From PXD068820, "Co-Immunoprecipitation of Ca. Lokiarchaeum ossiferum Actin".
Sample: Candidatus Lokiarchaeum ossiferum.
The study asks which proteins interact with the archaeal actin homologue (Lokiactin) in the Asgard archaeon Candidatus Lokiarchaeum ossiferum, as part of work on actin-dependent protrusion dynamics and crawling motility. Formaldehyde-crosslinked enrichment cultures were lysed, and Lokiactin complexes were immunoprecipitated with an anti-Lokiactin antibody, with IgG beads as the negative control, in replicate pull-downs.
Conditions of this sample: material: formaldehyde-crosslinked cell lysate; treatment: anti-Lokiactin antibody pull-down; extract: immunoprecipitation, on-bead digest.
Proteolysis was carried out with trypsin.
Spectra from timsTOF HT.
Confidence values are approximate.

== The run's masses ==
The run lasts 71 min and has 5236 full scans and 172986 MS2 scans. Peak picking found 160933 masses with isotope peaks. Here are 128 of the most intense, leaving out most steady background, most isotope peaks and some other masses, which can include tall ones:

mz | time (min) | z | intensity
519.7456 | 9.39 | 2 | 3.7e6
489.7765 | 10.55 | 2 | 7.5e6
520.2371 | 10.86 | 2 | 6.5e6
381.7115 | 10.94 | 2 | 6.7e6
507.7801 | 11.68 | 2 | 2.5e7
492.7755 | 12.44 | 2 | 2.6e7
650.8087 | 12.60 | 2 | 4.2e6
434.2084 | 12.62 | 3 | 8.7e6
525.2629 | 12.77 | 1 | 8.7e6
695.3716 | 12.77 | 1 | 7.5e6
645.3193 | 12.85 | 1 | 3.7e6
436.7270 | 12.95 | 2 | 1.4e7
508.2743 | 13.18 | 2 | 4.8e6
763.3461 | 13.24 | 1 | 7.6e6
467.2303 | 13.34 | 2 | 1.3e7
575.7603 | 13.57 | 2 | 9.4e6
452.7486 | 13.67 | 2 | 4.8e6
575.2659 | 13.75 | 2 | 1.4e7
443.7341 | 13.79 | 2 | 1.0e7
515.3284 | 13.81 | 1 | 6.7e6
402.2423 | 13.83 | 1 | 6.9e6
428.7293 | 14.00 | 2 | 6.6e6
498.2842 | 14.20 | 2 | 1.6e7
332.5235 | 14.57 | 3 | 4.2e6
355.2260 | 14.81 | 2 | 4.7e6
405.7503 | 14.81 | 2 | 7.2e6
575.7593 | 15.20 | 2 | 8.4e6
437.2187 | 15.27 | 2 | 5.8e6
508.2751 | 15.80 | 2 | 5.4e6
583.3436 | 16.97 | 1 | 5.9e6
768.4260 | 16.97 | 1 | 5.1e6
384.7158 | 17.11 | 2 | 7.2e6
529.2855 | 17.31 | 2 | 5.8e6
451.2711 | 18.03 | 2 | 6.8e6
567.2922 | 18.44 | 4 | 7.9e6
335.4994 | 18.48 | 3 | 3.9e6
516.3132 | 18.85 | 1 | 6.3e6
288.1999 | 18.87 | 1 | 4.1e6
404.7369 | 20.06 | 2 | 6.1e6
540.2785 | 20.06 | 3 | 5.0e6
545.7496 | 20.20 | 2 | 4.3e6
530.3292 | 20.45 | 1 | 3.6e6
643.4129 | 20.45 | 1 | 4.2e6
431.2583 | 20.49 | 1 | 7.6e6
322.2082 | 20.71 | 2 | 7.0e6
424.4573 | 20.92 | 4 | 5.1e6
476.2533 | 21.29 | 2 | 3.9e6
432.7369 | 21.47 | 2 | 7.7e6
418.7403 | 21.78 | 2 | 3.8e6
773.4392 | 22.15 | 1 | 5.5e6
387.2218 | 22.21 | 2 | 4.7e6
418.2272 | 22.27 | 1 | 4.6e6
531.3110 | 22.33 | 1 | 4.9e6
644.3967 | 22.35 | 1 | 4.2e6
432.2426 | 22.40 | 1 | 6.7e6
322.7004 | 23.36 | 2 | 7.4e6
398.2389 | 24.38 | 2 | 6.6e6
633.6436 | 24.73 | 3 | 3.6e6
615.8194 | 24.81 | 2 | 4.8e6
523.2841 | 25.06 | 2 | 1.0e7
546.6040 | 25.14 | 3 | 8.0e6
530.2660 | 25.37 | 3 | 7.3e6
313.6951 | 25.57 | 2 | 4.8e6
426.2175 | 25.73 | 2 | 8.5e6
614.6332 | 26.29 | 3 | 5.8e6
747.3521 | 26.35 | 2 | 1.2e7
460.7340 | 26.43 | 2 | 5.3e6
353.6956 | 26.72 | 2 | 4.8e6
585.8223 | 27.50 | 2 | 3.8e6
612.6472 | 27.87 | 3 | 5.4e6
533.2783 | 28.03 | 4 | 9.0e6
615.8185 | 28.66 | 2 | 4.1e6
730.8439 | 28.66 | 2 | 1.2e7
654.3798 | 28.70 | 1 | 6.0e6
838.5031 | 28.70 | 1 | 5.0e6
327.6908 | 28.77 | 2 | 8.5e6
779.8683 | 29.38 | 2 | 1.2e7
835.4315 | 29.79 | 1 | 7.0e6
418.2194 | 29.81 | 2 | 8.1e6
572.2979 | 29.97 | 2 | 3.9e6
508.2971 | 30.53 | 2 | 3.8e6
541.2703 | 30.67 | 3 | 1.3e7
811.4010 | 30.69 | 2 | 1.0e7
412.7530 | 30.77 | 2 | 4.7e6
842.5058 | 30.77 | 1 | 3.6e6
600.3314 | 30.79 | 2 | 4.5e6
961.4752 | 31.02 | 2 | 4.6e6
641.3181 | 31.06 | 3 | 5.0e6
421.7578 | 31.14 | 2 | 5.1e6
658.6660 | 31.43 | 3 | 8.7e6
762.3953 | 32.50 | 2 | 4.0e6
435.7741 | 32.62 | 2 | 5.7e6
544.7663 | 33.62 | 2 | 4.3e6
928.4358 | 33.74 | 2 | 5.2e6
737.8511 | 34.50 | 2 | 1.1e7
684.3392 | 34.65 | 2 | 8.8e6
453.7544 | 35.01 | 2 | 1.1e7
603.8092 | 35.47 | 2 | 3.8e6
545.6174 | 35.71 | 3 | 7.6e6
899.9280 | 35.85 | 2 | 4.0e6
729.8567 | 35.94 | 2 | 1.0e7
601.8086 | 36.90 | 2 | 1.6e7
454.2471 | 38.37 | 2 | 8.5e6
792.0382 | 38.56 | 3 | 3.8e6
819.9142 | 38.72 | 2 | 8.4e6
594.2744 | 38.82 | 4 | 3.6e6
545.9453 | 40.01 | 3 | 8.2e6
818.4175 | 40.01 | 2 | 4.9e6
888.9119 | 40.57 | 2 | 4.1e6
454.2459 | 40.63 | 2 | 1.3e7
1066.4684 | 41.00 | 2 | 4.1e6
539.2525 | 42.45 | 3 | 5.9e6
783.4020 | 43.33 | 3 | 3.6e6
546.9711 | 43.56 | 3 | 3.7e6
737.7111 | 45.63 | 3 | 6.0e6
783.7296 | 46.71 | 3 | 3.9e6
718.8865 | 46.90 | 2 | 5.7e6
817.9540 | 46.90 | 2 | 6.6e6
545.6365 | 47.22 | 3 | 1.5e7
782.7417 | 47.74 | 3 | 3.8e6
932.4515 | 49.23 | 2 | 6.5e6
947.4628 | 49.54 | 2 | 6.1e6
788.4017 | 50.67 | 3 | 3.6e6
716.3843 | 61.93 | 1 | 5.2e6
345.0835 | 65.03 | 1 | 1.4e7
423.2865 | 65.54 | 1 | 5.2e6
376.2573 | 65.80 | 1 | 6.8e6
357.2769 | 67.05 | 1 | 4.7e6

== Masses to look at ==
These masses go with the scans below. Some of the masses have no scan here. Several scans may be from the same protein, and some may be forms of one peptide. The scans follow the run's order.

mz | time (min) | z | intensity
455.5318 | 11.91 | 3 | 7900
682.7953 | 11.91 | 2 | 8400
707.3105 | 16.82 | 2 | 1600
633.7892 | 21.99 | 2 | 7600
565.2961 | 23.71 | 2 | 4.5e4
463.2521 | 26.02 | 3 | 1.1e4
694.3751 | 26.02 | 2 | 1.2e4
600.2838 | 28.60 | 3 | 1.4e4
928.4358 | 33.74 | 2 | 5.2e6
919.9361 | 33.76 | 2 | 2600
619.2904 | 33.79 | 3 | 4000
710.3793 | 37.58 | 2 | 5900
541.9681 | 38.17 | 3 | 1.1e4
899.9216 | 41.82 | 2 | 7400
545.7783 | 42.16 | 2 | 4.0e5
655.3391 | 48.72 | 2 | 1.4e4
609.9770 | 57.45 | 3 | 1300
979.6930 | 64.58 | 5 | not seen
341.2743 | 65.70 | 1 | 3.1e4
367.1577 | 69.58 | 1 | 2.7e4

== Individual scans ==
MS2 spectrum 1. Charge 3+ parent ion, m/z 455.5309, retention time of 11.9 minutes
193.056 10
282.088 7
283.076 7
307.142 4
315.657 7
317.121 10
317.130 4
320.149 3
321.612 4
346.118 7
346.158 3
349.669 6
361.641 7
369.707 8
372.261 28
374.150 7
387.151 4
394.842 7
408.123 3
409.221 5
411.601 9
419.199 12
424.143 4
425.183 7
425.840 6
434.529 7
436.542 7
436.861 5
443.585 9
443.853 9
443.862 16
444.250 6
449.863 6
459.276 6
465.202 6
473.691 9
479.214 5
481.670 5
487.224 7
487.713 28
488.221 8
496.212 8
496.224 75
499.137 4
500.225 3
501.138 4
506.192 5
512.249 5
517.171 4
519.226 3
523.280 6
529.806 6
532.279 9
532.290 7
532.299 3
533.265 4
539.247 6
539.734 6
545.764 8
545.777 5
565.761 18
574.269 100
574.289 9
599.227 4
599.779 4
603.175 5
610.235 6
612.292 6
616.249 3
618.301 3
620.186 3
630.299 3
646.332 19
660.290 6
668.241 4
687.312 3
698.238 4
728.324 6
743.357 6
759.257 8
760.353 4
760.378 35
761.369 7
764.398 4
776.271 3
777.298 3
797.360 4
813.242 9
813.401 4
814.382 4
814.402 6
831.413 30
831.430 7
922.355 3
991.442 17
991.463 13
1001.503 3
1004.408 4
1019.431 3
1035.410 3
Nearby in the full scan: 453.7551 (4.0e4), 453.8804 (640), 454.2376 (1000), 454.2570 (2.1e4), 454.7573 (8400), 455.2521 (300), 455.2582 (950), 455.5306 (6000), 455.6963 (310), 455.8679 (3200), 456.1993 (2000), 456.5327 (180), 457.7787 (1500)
Interpreted peaks:
317.130,internal-C(+57.02)GV
346.118,internal-C(+57.02)AN
372.261,y3
374.150,b4
449.863,precursor-NH3^3+
487.713,y8-NH3^2+
496.224,y8^2+
500.225,internal-NC(+57.02)PK
532.290,y4
545.764,y9^2+
565.761,y10-NH3^2+
574.269,y10^2+
646.332,y5
743.357,y6-NH3
760.378,y6
814.382,y7-NH3
831.413,y7
991.442,y8
Peptide candidates:
1) GC(+57.02)GVC(+57.02)ANNC(+57.02)PKK (0.99)
Protein: Ion-translocating oxidoreductase complex subunit B (NEF87_002420, A0ABY6HRK4)

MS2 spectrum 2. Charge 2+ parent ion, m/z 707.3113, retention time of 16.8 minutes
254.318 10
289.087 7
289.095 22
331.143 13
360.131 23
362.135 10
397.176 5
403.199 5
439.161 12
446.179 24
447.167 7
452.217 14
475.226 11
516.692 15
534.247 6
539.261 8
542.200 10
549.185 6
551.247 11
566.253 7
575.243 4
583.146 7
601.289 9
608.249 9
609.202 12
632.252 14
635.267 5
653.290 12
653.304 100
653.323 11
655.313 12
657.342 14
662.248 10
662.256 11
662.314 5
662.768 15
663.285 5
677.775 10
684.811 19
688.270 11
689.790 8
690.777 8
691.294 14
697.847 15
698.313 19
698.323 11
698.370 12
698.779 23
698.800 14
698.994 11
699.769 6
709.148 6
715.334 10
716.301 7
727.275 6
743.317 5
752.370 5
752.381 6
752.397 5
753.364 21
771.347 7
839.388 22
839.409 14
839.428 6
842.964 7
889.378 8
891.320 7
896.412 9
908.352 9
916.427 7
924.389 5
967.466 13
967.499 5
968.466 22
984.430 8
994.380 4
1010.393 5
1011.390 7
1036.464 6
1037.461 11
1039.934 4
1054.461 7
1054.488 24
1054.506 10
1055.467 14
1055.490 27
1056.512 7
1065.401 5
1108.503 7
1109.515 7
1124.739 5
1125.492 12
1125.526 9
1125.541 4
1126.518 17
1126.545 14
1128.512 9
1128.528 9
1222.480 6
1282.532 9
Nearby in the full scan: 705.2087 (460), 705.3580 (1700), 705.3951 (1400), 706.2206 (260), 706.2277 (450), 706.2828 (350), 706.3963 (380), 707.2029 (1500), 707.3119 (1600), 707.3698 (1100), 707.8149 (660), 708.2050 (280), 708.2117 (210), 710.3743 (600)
Interpreted peaks:
289.095,b2
360.131,b3
403.199,y3
447.167,b4
475.226,y8-H2O^2+
653.304,y5
662.256,b6
698.313,precursor-H2O^2+
698.800,precursor-NH3^2+
743.317,b7-H2O
752.370,y6
839.409,y7
924.389,b8
967.466,y8
994.380,b9-NH3
1036.464,y9-H2O
1037.461,y9-NH3
1054.488,y9
1055.490,y9 isotope
1108.503,y10-NH3
1109.515,y10-NH3 isotope
1125.526,y10
1222.480,b11-NH3
Peptide candidates:
1) C(+57.02)QASQSVYSNNR (0.99)

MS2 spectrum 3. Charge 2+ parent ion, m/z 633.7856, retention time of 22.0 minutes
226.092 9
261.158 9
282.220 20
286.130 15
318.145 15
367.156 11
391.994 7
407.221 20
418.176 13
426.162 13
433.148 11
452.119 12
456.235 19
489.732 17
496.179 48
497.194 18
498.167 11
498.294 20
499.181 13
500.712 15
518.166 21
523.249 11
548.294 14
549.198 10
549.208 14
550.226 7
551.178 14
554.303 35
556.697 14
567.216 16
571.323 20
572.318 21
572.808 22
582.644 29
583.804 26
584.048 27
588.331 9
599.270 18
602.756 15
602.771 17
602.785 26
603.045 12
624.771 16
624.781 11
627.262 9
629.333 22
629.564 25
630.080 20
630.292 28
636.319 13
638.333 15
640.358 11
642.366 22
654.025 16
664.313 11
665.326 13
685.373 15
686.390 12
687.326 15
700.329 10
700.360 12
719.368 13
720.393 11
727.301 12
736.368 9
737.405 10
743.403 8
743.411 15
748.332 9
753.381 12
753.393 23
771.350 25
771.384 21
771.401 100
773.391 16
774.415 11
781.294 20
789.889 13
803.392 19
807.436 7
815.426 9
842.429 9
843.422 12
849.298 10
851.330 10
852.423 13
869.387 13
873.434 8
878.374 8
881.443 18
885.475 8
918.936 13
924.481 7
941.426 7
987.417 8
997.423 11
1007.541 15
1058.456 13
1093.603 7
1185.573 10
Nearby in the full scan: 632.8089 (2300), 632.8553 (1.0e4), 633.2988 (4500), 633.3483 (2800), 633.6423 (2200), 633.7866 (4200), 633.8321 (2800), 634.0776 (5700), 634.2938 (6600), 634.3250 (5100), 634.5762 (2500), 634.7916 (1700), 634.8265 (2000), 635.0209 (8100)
Interpreted peaks: no assignments
Peptide candidates: no peptide assigned

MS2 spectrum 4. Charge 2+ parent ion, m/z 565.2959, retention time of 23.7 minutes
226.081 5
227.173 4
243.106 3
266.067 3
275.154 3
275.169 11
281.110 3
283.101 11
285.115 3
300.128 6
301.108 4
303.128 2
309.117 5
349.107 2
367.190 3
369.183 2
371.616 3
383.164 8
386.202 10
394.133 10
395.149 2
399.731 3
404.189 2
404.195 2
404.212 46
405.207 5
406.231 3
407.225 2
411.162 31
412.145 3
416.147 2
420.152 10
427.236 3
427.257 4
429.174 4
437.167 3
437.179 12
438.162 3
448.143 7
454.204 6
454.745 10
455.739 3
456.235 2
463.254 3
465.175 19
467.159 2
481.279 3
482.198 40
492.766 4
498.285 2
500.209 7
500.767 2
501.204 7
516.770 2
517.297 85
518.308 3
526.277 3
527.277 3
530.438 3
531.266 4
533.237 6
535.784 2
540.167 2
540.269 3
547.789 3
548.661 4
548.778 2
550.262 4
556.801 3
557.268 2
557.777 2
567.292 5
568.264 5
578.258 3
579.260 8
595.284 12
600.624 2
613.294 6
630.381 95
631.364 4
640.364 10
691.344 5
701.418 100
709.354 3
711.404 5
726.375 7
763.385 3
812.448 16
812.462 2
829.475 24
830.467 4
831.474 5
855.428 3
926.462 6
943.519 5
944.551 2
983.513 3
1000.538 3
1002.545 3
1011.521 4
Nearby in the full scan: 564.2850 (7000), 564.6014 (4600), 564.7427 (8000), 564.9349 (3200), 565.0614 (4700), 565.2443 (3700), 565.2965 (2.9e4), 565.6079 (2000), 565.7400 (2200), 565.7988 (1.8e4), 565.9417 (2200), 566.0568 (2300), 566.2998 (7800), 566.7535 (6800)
Interpreted peaks:
227.173,internal-II
243.106,internal-NQ
275.169,y3
283.101,b3-H2O
300.128,internal-GNQ
386.202,y4-H2O
404.212,y4
411.162,b4-H2O
412.145,b4-NH3
427.257,internal-AIIE
429.174,b4
463.254,y9-H2O^2+
482.198,b5-H2O
500.209,b5
517.297,y5
595.284,b6-H2O
613.294,b6
630.381,y6
701.418,y7
709.354,b7-NH3
726.375,b7
812.448,y8-NH3
829.475,y8
855.428,b8
926.462,b9
943.519,y9
983.513,y10-NH3
1000.538,y10
Peptide candidates:
1) EGNQAIIEAGK (0.99)
Protein: Small ribosomal subunit protein eS4 (rps4e, A0ABY6HV52)

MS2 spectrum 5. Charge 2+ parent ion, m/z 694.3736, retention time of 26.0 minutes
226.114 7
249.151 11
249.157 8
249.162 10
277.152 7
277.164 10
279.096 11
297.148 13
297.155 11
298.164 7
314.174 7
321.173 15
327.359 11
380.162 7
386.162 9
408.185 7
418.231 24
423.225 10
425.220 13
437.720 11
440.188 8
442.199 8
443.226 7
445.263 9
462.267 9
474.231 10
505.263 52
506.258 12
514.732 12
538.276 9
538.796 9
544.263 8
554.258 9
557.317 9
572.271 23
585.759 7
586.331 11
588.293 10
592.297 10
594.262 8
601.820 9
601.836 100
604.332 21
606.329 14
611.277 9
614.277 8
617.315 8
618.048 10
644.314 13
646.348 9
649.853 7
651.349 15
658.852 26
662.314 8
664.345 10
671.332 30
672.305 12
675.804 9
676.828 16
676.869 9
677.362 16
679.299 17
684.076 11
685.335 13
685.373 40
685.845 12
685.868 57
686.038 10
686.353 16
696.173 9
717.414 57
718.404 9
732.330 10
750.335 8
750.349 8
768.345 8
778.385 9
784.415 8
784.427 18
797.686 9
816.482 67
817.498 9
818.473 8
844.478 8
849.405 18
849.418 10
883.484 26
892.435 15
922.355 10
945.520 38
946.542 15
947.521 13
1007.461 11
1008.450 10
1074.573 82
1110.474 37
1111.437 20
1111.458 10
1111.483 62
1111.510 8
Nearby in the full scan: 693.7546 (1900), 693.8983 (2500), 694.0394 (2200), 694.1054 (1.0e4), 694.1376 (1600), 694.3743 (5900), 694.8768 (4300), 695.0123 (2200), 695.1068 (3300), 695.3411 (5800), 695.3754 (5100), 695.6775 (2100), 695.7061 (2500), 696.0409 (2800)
Interpreted peaks:
297.155,b3-NH3
418.231,y4
425.220,b4-H2O
443.226,b4
505.263,y5
554.258,b5-H2O
572.271,b5
586.331,y6-H2O
601.836,y11^2+
604.332,y6
649.853,y12-H2O^2+
658.852,y12^2+
671.332,b6
685.373,precursor-H2O^2+
685.868,precursor-NH3^2+
717.414,y7
784.415,b7
816.482,y8
883.484,b8
945.520,y9
1074.573,y10
Peptide candidates:
1) ANKEEVIVSGVDK (0.99)
Protein: 50S ribosomal protein L6 (NEF87_003552, A0ABY6HUS0)

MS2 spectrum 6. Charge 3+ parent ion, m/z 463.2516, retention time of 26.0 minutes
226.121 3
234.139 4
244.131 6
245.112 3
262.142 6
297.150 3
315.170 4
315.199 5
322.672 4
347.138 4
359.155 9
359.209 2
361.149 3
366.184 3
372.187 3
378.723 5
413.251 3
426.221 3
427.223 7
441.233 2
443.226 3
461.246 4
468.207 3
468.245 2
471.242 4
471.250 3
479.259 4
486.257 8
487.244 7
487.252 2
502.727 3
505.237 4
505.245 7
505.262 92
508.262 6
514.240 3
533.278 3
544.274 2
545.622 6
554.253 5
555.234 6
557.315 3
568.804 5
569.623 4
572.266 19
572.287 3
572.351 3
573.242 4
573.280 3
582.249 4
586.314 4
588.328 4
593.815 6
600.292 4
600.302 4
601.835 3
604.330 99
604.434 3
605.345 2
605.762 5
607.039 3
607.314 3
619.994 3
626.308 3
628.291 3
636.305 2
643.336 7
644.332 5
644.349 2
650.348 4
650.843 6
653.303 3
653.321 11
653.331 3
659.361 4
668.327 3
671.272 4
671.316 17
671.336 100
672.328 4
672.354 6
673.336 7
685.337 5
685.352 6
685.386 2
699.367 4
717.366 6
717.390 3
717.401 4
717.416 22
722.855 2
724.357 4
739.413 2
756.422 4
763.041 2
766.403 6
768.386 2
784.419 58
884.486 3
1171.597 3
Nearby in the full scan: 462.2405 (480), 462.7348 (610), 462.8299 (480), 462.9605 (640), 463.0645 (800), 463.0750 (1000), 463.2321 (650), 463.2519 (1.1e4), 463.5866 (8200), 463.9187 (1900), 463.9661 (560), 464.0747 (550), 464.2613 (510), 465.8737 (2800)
Same neutral mass as scan 5, in a different charge state and at about the same time. The peaks in common include scan 5's b4, b5, b6, b7, y5, y6, y7 and y11^2+.
Interpreted peaks:
244.131,y2-H2O
245.112,y2-NH3
262.142,y2
359.155,internal-SGVD
359.209,y7^2+
372.187,internal-NKE
443.226,b4
471.242,internal-EEVI
486.257,internal-KEEV
487.252,y5-H2O
505.262,y5
544.274,a5
554.253,b5-H2O
555.234,b5-NH3
572.266,b5
586.314,y6-H2O
601.835,y11^2+
604.330,y6
650.348,y12-NH3^2+
653.321,b6-H2O
671.336,b6
717.416,y7
756.422,a7
766.403,b7-H2O
784.419,b7
Peptide candidates:
1) ANKEEVIVSGVDK (0.99)
Protein: 50S ribosomal protein L6 (NEF87_003552, A0ABY6HUS0)

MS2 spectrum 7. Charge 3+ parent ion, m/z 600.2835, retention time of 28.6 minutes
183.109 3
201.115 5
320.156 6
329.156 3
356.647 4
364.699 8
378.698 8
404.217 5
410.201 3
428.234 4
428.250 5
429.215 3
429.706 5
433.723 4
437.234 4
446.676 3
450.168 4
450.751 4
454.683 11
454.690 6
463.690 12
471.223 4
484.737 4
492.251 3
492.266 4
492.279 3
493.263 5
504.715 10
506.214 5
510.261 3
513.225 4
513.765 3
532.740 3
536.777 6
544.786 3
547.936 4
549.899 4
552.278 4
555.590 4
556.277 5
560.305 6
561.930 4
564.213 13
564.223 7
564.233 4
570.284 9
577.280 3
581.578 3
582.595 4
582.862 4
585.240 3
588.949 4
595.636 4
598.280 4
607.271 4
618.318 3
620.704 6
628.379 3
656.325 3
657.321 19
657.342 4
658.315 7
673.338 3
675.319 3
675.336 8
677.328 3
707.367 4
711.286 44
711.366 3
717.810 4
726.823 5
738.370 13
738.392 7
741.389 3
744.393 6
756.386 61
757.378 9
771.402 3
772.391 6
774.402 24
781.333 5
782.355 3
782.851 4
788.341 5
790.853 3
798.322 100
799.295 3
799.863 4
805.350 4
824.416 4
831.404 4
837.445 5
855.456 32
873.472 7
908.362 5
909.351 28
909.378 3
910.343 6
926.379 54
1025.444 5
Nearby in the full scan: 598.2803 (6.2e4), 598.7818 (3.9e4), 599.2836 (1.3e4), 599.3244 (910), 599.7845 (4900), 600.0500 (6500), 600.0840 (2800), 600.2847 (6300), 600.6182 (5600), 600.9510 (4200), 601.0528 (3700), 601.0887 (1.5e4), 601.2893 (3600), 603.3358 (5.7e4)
Interpreted peaks:
329.156,internal-RGD
450.168,y4
454.690,y8-H2O^2+
463.690,y8^2+
504.715,y9-NH3^2+
513.225,y9^2+
564.223,y5
570.284,b6-H2O
657.321,b7-H2O
658.315,b7-NH3
675.336,b7
711.286,y6
726.823,y14-H2O^2+
744.393,b14-H2O^2+
756.386,b8-H2O
757.378,b8-NH3
774.402,b8
790.853,y15-H2O^2+
798.322,y7
799.863,y15^2+
855.456,b9-H2O
873.472,b9
908.362,y8-H2O
909.351,y8-NH3
926.379,y8
1025.444,y9
Peptide candidates:
1) VTQGTTSVVQSFNRGDC (0.99)

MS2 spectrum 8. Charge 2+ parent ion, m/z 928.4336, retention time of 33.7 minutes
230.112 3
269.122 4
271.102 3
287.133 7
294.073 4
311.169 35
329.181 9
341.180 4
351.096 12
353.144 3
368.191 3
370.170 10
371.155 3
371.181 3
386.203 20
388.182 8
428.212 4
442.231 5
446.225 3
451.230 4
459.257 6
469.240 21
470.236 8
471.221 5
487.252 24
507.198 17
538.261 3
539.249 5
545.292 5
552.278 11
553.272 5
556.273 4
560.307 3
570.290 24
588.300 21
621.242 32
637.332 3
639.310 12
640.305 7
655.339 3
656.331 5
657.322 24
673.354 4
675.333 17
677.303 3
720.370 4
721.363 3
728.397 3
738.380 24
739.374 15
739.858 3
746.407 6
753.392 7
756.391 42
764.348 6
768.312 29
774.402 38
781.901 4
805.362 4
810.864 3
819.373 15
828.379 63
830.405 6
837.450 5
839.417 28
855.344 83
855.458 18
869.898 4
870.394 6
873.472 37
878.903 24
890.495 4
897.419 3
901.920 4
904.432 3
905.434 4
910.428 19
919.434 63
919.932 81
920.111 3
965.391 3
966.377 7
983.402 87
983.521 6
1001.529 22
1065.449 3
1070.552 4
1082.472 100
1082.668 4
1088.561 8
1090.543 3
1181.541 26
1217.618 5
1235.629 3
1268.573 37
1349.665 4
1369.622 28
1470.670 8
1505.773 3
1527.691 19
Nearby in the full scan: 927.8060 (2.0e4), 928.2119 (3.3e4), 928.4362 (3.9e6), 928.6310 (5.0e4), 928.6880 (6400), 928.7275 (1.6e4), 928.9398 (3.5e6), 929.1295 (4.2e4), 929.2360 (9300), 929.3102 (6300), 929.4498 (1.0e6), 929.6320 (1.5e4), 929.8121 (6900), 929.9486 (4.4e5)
Against scan 7, the neutral mass is about 57.02 Da heavier. Recurring here: that scan's b7, b8 and b9. Moved by the same mass: that scan's y4 to 507.198, y5 to 621.242, y6 to 768.312, y7 to 855.344, y8 to 983.402.
Interpreted peaks:
230.112,internal-TQ
294.073,y2
311.169,b3-H2O
329.181,b3
351.096,y3
368.191,b4-H2O
386.203,b4
388.182,internal-TQGT
459.257,a5
469.240,b5-H2O
487.252,b5
507.198,y4
560.307,a6
570.290,b6-H2O
588.300,b6
621.242,y5
657.322,b7-H2O
675.333,b7
746.407,a8
753.392,b14^2+
756.391,b8-H2O
764.348,y14^2+
768.312,y6
774.402,b8
781.901,b15^2+
819.373,y15-H2O^2+
828.379,y15^2+
830.405,b16-H2O^2+
839.417,b16^2+
855.344,y7
855.458,b9-H2O
869.898,y16-H2O^2+
870.394,y16-NH3^2+
873.472,b9
878.903,y16^2+
919.434,precursor-H2O^2+
919.932,precursor-H2O^2+ isotope
965.391,y8-H2O
966.377,y8-NH3
983.402,y8
983.521,b10-H2O
1001.529,b10
1065.449,y9-NH3
1070.552,b11-H2O
1082.472,y9
1088.561,b11
1181.541,y10
1217.618,b12-H2O
1235.629,b12
1268.573,y11
1349.665,b13
1369.622,y12
1470.670,y13
1505.773,b14
1527.691,y14
Peptide candidates:
1) VTQGTTSVVQSFNRGDC(+57.02) (0.99)

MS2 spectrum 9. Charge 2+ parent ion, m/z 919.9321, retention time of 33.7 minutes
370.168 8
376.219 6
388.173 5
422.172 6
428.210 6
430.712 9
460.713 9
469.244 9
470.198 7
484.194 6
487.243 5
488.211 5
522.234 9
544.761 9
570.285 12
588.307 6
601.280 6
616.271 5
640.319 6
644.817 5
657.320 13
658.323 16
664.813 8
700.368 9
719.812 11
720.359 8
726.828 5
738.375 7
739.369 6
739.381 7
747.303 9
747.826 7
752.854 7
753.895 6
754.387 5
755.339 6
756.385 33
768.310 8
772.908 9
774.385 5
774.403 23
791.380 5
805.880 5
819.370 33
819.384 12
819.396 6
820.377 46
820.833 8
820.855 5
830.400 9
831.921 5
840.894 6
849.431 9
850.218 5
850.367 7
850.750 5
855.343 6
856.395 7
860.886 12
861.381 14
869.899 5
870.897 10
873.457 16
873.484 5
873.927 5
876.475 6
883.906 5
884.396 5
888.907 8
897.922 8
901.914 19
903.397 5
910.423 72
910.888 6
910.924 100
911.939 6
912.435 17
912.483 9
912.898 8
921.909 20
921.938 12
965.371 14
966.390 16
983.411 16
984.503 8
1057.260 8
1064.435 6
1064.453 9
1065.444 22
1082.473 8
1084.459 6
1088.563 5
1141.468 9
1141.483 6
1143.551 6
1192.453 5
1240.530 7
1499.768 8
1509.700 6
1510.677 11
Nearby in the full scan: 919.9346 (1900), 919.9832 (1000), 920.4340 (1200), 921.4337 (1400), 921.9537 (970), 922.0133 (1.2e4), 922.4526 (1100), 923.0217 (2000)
Interpreted peaks:
469.244,b5-H2O
487.243,b5
570.285,b6-H2O
588.307,b6
657.320,b7-H2O
756.385,b8-H2O
768.310,y6
774.403,b8
855.343,y7
861.381,y16-H2O^2+
873.457,b9
910.924,precursor-H2O^2+
966.390,y8
984.503,b10
1065.444,y9
1510.677,y14
Peptide candidates:
1) VTQGTTSVVQ(-17.03)SFNRGDC(+57.02) (0.35)

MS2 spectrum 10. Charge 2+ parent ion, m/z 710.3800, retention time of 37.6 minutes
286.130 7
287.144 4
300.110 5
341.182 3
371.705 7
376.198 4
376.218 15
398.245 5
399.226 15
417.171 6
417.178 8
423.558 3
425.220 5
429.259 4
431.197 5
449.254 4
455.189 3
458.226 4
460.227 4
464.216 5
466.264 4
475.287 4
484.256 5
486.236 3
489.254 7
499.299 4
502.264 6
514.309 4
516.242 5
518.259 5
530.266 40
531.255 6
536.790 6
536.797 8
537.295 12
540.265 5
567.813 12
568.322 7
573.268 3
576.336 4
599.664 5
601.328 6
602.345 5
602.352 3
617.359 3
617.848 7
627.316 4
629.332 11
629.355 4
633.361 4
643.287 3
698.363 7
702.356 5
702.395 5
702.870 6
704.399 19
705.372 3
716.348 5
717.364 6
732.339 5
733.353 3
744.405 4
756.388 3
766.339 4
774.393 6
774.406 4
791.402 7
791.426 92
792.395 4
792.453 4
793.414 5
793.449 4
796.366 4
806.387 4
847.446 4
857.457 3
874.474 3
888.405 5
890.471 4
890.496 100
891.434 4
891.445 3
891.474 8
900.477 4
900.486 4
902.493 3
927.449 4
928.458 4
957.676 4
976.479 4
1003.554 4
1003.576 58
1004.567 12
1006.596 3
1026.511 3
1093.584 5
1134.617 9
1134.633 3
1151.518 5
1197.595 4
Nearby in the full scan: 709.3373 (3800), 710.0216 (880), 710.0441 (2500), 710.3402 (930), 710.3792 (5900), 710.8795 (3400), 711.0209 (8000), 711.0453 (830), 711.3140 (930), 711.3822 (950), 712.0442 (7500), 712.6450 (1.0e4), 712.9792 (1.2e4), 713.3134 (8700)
Interpreted peaks:
376.218,y3
417.178,b4
475.287,y4
530.266,b5
567.813,y10^2+
576.336,y5
629.332,b6
704.399,y6
774.393,y7-NH3
791.426,y7
890.496,y8
1003.576,y9
1134.617,y10
Peptide candidates:
1) ADVMLVSQTVTQK (0.99)
Protein: Glutamate mutase sigma subunit (NEF87_002586, A0ABY6HS12)

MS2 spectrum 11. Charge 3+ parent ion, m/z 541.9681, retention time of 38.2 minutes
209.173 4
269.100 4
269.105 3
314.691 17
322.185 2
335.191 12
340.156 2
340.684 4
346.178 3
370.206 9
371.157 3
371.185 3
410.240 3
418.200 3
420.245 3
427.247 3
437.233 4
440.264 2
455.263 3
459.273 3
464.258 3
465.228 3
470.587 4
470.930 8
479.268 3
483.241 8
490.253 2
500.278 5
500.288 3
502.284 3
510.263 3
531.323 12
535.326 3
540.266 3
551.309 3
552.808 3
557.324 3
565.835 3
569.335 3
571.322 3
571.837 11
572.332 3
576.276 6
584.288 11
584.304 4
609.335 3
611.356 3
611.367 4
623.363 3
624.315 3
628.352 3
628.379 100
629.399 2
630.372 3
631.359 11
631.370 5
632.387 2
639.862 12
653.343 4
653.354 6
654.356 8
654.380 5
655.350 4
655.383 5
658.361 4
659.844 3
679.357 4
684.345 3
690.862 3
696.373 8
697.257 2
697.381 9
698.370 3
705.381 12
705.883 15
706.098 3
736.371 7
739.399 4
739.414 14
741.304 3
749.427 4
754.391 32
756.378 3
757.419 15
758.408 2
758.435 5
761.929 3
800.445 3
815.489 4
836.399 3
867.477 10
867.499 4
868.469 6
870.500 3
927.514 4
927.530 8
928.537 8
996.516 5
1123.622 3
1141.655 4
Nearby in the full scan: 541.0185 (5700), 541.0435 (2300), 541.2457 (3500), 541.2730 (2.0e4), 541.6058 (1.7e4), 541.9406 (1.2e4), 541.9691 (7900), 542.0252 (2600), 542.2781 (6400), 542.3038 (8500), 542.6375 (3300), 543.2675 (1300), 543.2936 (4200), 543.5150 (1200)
Interpreted peaks:
269.105,internal-MH
314.691,y5^2+
346.178,b3
370.206,y6-H2O^2+
427.247,y7-NH3^2+
455.263,y8-H2O^2+
464.258,y8^2+
465.228,b4-H2O
470.587,y12^3+
483.241,b4
531.323,y4
571.322,y10^2+
584.288,b5
611.356,y5-NH3
628.379,y5
631.359,y11-NH3^2+
639.862,y11^2+
679.357,b6-H2O
696.373,y12-H2O^2+
697.381,b6
705.381,y12^2+
705.883,y12^2+ isotope
736.371,b7-H2O
739.399,b13^2+
739.414,y6-H2O
754.391,b7
757.419,y6
761.929,y13^2+
867.477,b8
870.500,y7
927.530,y8
928.537,y8 isotope
996.516,b9
1141.655,y10
Peptide candidates:
1) TIMHTIGLEPDRLK (0.99)
Protein: F420-non-reducing hydrogenase iron-sulfur subunit D domain-containing protein (NEF87_004619, A0ABY6I0I7)

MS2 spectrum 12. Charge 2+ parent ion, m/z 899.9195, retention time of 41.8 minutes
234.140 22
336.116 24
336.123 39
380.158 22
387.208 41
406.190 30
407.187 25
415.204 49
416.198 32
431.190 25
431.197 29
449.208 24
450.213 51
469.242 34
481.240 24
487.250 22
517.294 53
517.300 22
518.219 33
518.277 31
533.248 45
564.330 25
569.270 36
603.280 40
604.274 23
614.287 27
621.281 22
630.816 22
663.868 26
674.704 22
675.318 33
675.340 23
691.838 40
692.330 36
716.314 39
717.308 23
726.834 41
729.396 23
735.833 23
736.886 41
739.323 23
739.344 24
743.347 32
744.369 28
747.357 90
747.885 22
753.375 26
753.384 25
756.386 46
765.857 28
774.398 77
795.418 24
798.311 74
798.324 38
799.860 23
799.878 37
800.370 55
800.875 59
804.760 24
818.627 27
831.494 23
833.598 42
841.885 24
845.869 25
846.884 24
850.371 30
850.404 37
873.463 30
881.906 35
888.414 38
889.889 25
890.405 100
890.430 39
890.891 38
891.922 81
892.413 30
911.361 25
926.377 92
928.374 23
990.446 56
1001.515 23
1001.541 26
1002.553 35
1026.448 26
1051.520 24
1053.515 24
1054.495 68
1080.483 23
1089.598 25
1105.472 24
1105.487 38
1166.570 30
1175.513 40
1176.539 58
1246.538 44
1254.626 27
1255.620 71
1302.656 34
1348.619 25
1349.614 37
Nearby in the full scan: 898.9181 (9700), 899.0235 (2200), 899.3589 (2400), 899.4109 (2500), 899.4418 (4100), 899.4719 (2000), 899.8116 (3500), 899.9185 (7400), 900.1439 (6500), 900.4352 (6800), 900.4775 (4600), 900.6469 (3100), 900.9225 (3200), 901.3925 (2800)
The same neutral mass as scan 7, at another charge, but 13 min later. Shared peaks include scan 7's b7, b8, b9, y7, y8 and y15^2+.
Interpreted peaks:
469.242,b5-H2O
487.250,b5
675.340,b7
726.834,y14-H2O^2+
735.833,y14^2+
753.384,b14^2+
756.386,b8-H2O
774.398,b8
798.324,y7
799.860,y15^2+
841.885,y16-NH3^2+
850.404,y16^2+
873.463,b9
926.377,y8
1001.515,b10
Peptide candidates:
1) VTQGTTSVVQSFNRGDC (0.99)

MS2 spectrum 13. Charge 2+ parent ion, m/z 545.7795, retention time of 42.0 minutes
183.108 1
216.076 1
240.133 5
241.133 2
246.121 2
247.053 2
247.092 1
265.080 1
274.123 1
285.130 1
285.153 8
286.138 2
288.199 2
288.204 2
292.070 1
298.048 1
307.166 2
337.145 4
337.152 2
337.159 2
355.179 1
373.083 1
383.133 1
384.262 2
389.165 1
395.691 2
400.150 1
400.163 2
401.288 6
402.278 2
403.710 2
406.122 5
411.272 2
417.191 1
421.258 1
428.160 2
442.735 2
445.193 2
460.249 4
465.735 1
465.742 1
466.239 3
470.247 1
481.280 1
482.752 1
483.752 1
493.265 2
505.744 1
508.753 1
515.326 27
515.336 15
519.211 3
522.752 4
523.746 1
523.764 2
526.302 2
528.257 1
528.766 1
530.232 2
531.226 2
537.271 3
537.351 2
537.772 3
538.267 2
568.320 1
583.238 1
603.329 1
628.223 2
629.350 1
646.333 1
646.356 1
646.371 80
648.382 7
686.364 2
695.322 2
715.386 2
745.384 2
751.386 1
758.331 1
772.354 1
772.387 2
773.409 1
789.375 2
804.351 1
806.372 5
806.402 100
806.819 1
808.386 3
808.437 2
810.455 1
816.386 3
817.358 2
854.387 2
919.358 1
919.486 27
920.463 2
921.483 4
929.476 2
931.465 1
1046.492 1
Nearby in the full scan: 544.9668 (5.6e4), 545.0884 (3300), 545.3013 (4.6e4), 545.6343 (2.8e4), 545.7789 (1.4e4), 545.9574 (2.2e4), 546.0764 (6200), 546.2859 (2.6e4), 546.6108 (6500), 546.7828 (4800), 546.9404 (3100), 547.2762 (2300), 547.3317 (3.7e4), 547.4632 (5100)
Interpreted peaks: no assignments
Peptide candidates: unidentified

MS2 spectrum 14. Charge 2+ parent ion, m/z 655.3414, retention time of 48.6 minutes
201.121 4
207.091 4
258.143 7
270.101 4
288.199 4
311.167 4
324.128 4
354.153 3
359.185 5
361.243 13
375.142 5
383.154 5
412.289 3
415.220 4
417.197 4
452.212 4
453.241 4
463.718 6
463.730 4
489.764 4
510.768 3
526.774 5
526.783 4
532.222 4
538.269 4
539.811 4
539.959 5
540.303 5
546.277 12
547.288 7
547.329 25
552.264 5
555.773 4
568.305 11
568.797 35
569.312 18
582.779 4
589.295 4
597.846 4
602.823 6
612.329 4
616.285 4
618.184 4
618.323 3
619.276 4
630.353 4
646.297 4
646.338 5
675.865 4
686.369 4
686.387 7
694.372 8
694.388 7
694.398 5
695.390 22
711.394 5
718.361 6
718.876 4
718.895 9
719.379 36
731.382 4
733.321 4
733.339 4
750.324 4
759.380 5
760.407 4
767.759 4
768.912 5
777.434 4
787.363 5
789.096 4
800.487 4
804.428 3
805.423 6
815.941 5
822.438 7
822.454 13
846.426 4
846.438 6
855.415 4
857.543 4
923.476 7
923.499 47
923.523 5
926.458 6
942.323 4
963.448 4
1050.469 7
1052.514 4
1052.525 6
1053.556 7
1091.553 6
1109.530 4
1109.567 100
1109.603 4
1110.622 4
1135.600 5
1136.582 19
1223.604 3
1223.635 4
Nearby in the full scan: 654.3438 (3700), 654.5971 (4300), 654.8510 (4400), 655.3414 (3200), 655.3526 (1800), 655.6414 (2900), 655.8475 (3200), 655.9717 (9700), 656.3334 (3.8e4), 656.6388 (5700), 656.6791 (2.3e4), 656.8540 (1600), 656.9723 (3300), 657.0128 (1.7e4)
Interpreted peaks:
201.121,b2
258.143,b3
361.243,y3
453.241,y7-H2O^2+
526.774,y8^2+
546.277,y9-H2O^2+
547.329,y4
602.823,y10-H2O^2+
616.285,b6
646.338,precursor-H2O^2+
694.388,y5
804.428,y6-H2O
805.423,y6-NH3
822.454,y6
923.499,y7
1050.469,b9
1052.525,y8
1091.553,y9-H2O
1109.567,y9
Peptide candidates:
1) SLGETQFWTIK (0.99)
Protein: 50S ribosomal protein L6 (NEF87_003552, A0ABY6HUS0)

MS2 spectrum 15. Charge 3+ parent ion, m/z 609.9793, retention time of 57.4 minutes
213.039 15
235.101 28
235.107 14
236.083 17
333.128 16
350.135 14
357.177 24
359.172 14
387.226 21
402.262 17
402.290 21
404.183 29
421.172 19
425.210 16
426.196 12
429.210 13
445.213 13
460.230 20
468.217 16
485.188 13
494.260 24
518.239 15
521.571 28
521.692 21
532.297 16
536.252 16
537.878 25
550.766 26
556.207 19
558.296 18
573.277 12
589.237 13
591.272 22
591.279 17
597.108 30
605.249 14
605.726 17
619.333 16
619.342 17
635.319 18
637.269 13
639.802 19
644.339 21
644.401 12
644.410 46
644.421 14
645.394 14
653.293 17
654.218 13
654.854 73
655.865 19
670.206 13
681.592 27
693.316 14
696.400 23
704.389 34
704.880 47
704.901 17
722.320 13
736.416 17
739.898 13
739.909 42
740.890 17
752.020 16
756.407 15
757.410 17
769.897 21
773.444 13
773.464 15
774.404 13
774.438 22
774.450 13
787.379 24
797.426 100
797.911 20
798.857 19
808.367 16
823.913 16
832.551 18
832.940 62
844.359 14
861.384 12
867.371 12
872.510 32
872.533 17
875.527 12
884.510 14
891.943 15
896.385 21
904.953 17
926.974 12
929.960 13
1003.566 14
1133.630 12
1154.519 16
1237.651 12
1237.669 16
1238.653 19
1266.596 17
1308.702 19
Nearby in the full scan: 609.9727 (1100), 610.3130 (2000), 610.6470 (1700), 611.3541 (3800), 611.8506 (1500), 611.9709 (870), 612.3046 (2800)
Interpreted peaks:
235.107,b2
350.135,b3
357.177,internal-ADAV
387.226,y6^2+
402.290,y3
421.172,b4
573.277,b6-H2O
591.279,b6
619.333,y10^2+
644.410,y5
654.854,y11^2+
704.389,y12^2+
739.909,y13^2+
773.444,y6
797.426,y14^2+
832.940,y15^2+
872.510,y7
1003.566,y8
1237.669,y10
1308.702,y11
Peptide candidates:
1) YADAVASFMVEEIVKR (0.99)
Protein: Glutamate mutase sigma subunit (NEF87_002586, A0ABY6HS12)

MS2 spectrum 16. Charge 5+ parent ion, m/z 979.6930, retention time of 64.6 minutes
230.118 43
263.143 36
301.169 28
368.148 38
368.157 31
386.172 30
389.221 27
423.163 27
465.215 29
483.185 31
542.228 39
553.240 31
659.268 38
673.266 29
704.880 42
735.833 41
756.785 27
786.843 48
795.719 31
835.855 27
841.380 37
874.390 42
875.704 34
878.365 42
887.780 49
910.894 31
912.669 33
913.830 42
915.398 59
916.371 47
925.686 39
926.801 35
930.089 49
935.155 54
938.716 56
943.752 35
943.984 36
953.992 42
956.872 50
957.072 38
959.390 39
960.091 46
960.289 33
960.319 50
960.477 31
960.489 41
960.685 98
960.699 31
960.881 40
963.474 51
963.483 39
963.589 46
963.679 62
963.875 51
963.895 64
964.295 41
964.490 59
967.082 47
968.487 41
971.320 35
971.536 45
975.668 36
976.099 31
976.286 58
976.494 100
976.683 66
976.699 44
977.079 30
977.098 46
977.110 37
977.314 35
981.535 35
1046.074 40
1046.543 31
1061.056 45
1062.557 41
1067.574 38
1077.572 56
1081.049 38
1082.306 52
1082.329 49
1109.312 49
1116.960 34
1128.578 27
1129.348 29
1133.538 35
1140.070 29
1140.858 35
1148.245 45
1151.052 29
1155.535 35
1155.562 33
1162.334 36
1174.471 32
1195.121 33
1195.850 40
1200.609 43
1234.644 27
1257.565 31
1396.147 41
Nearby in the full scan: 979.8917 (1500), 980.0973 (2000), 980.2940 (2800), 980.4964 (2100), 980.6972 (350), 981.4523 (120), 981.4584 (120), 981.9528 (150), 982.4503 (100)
Interpreted peaks: no assignments
Peptide candidates: none found

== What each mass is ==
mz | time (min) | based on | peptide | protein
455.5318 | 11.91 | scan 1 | GC(+57.02)GVC(+57.02)ANNC(+57.02)PKK | Ion-translocating oxidoreductase complex subunit B (A0ABY6HRK4)
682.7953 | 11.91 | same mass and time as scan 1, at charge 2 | GC(+57.02)GVC(+57.02)ANNC(+57.02)PKK | Ion-translocating oxidoreductase complex subunit B (A0ABY6HRK4)
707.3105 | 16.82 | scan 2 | C(+57.02)QASQSVYSNNR | -
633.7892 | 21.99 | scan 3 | unknown | -
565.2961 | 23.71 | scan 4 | EGNQAIIEAGK | rps4e
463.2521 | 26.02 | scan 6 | ANKEEVIVSGVDK | 50S ribosomal protein L6 (A0ABY6HUS0)
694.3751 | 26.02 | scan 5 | ANKEEVIVSGVDK | 50S ribosomal protein L6 (A0ABY6HUS0)
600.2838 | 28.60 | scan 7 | VTQGTTSVVQSFNRGDC | -
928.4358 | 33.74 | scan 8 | VTQGTTSVVQSFNRGDC(+57.02) | -
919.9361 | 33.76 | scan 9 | VTQGTTSVVQ(-17.03)SFNRGDC(+57.02) (only a guess) | -
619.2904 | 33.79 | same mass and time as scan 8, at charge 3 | VTQGTTSVVQSFNRGDC(+57.02) | -
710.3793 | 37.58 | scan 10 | ADVMLVSQTVTQK | Glutamate mutase sigma subunit (A0ABY6HS12)
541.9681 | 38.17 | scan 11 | TIMHTIGLEPDRLK | F420-non-reducing hydrogenase iron-sulfur subunit D domain-containing protein (A0ABY6I0I7)
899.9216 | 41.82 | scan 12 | VTQGTTSVVQSFNRGDC | -
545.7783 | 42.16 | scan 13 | unknown | -
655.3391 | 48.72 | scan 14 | SLGETQFWTIK | 50S ribosomal protein L6 (A0ABY6HUS0)
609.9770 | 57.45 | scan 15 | YADAVASFMVEEIVKR | Glutamate mutase sigma subunit (A0ABY6HS12)
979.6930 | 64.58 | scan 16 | unknown | -
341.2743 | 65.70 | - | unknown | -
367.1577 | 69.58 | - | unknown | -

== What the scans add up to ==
- Scans 5, 6 and 14: 2 peptides of 50S ribosomal protein L6 (NEF87_003552, A0ABY6HUS0). These scans cover residues 137-149 and 183-193 of its 193 residues.
- Scans 10 and 15: 2 peptides of Glutamate mutase sigma subunit (NEF87_002586, A0ABY6HS12). These scans cover residues 181-193 and 244-259 of its 262 residues.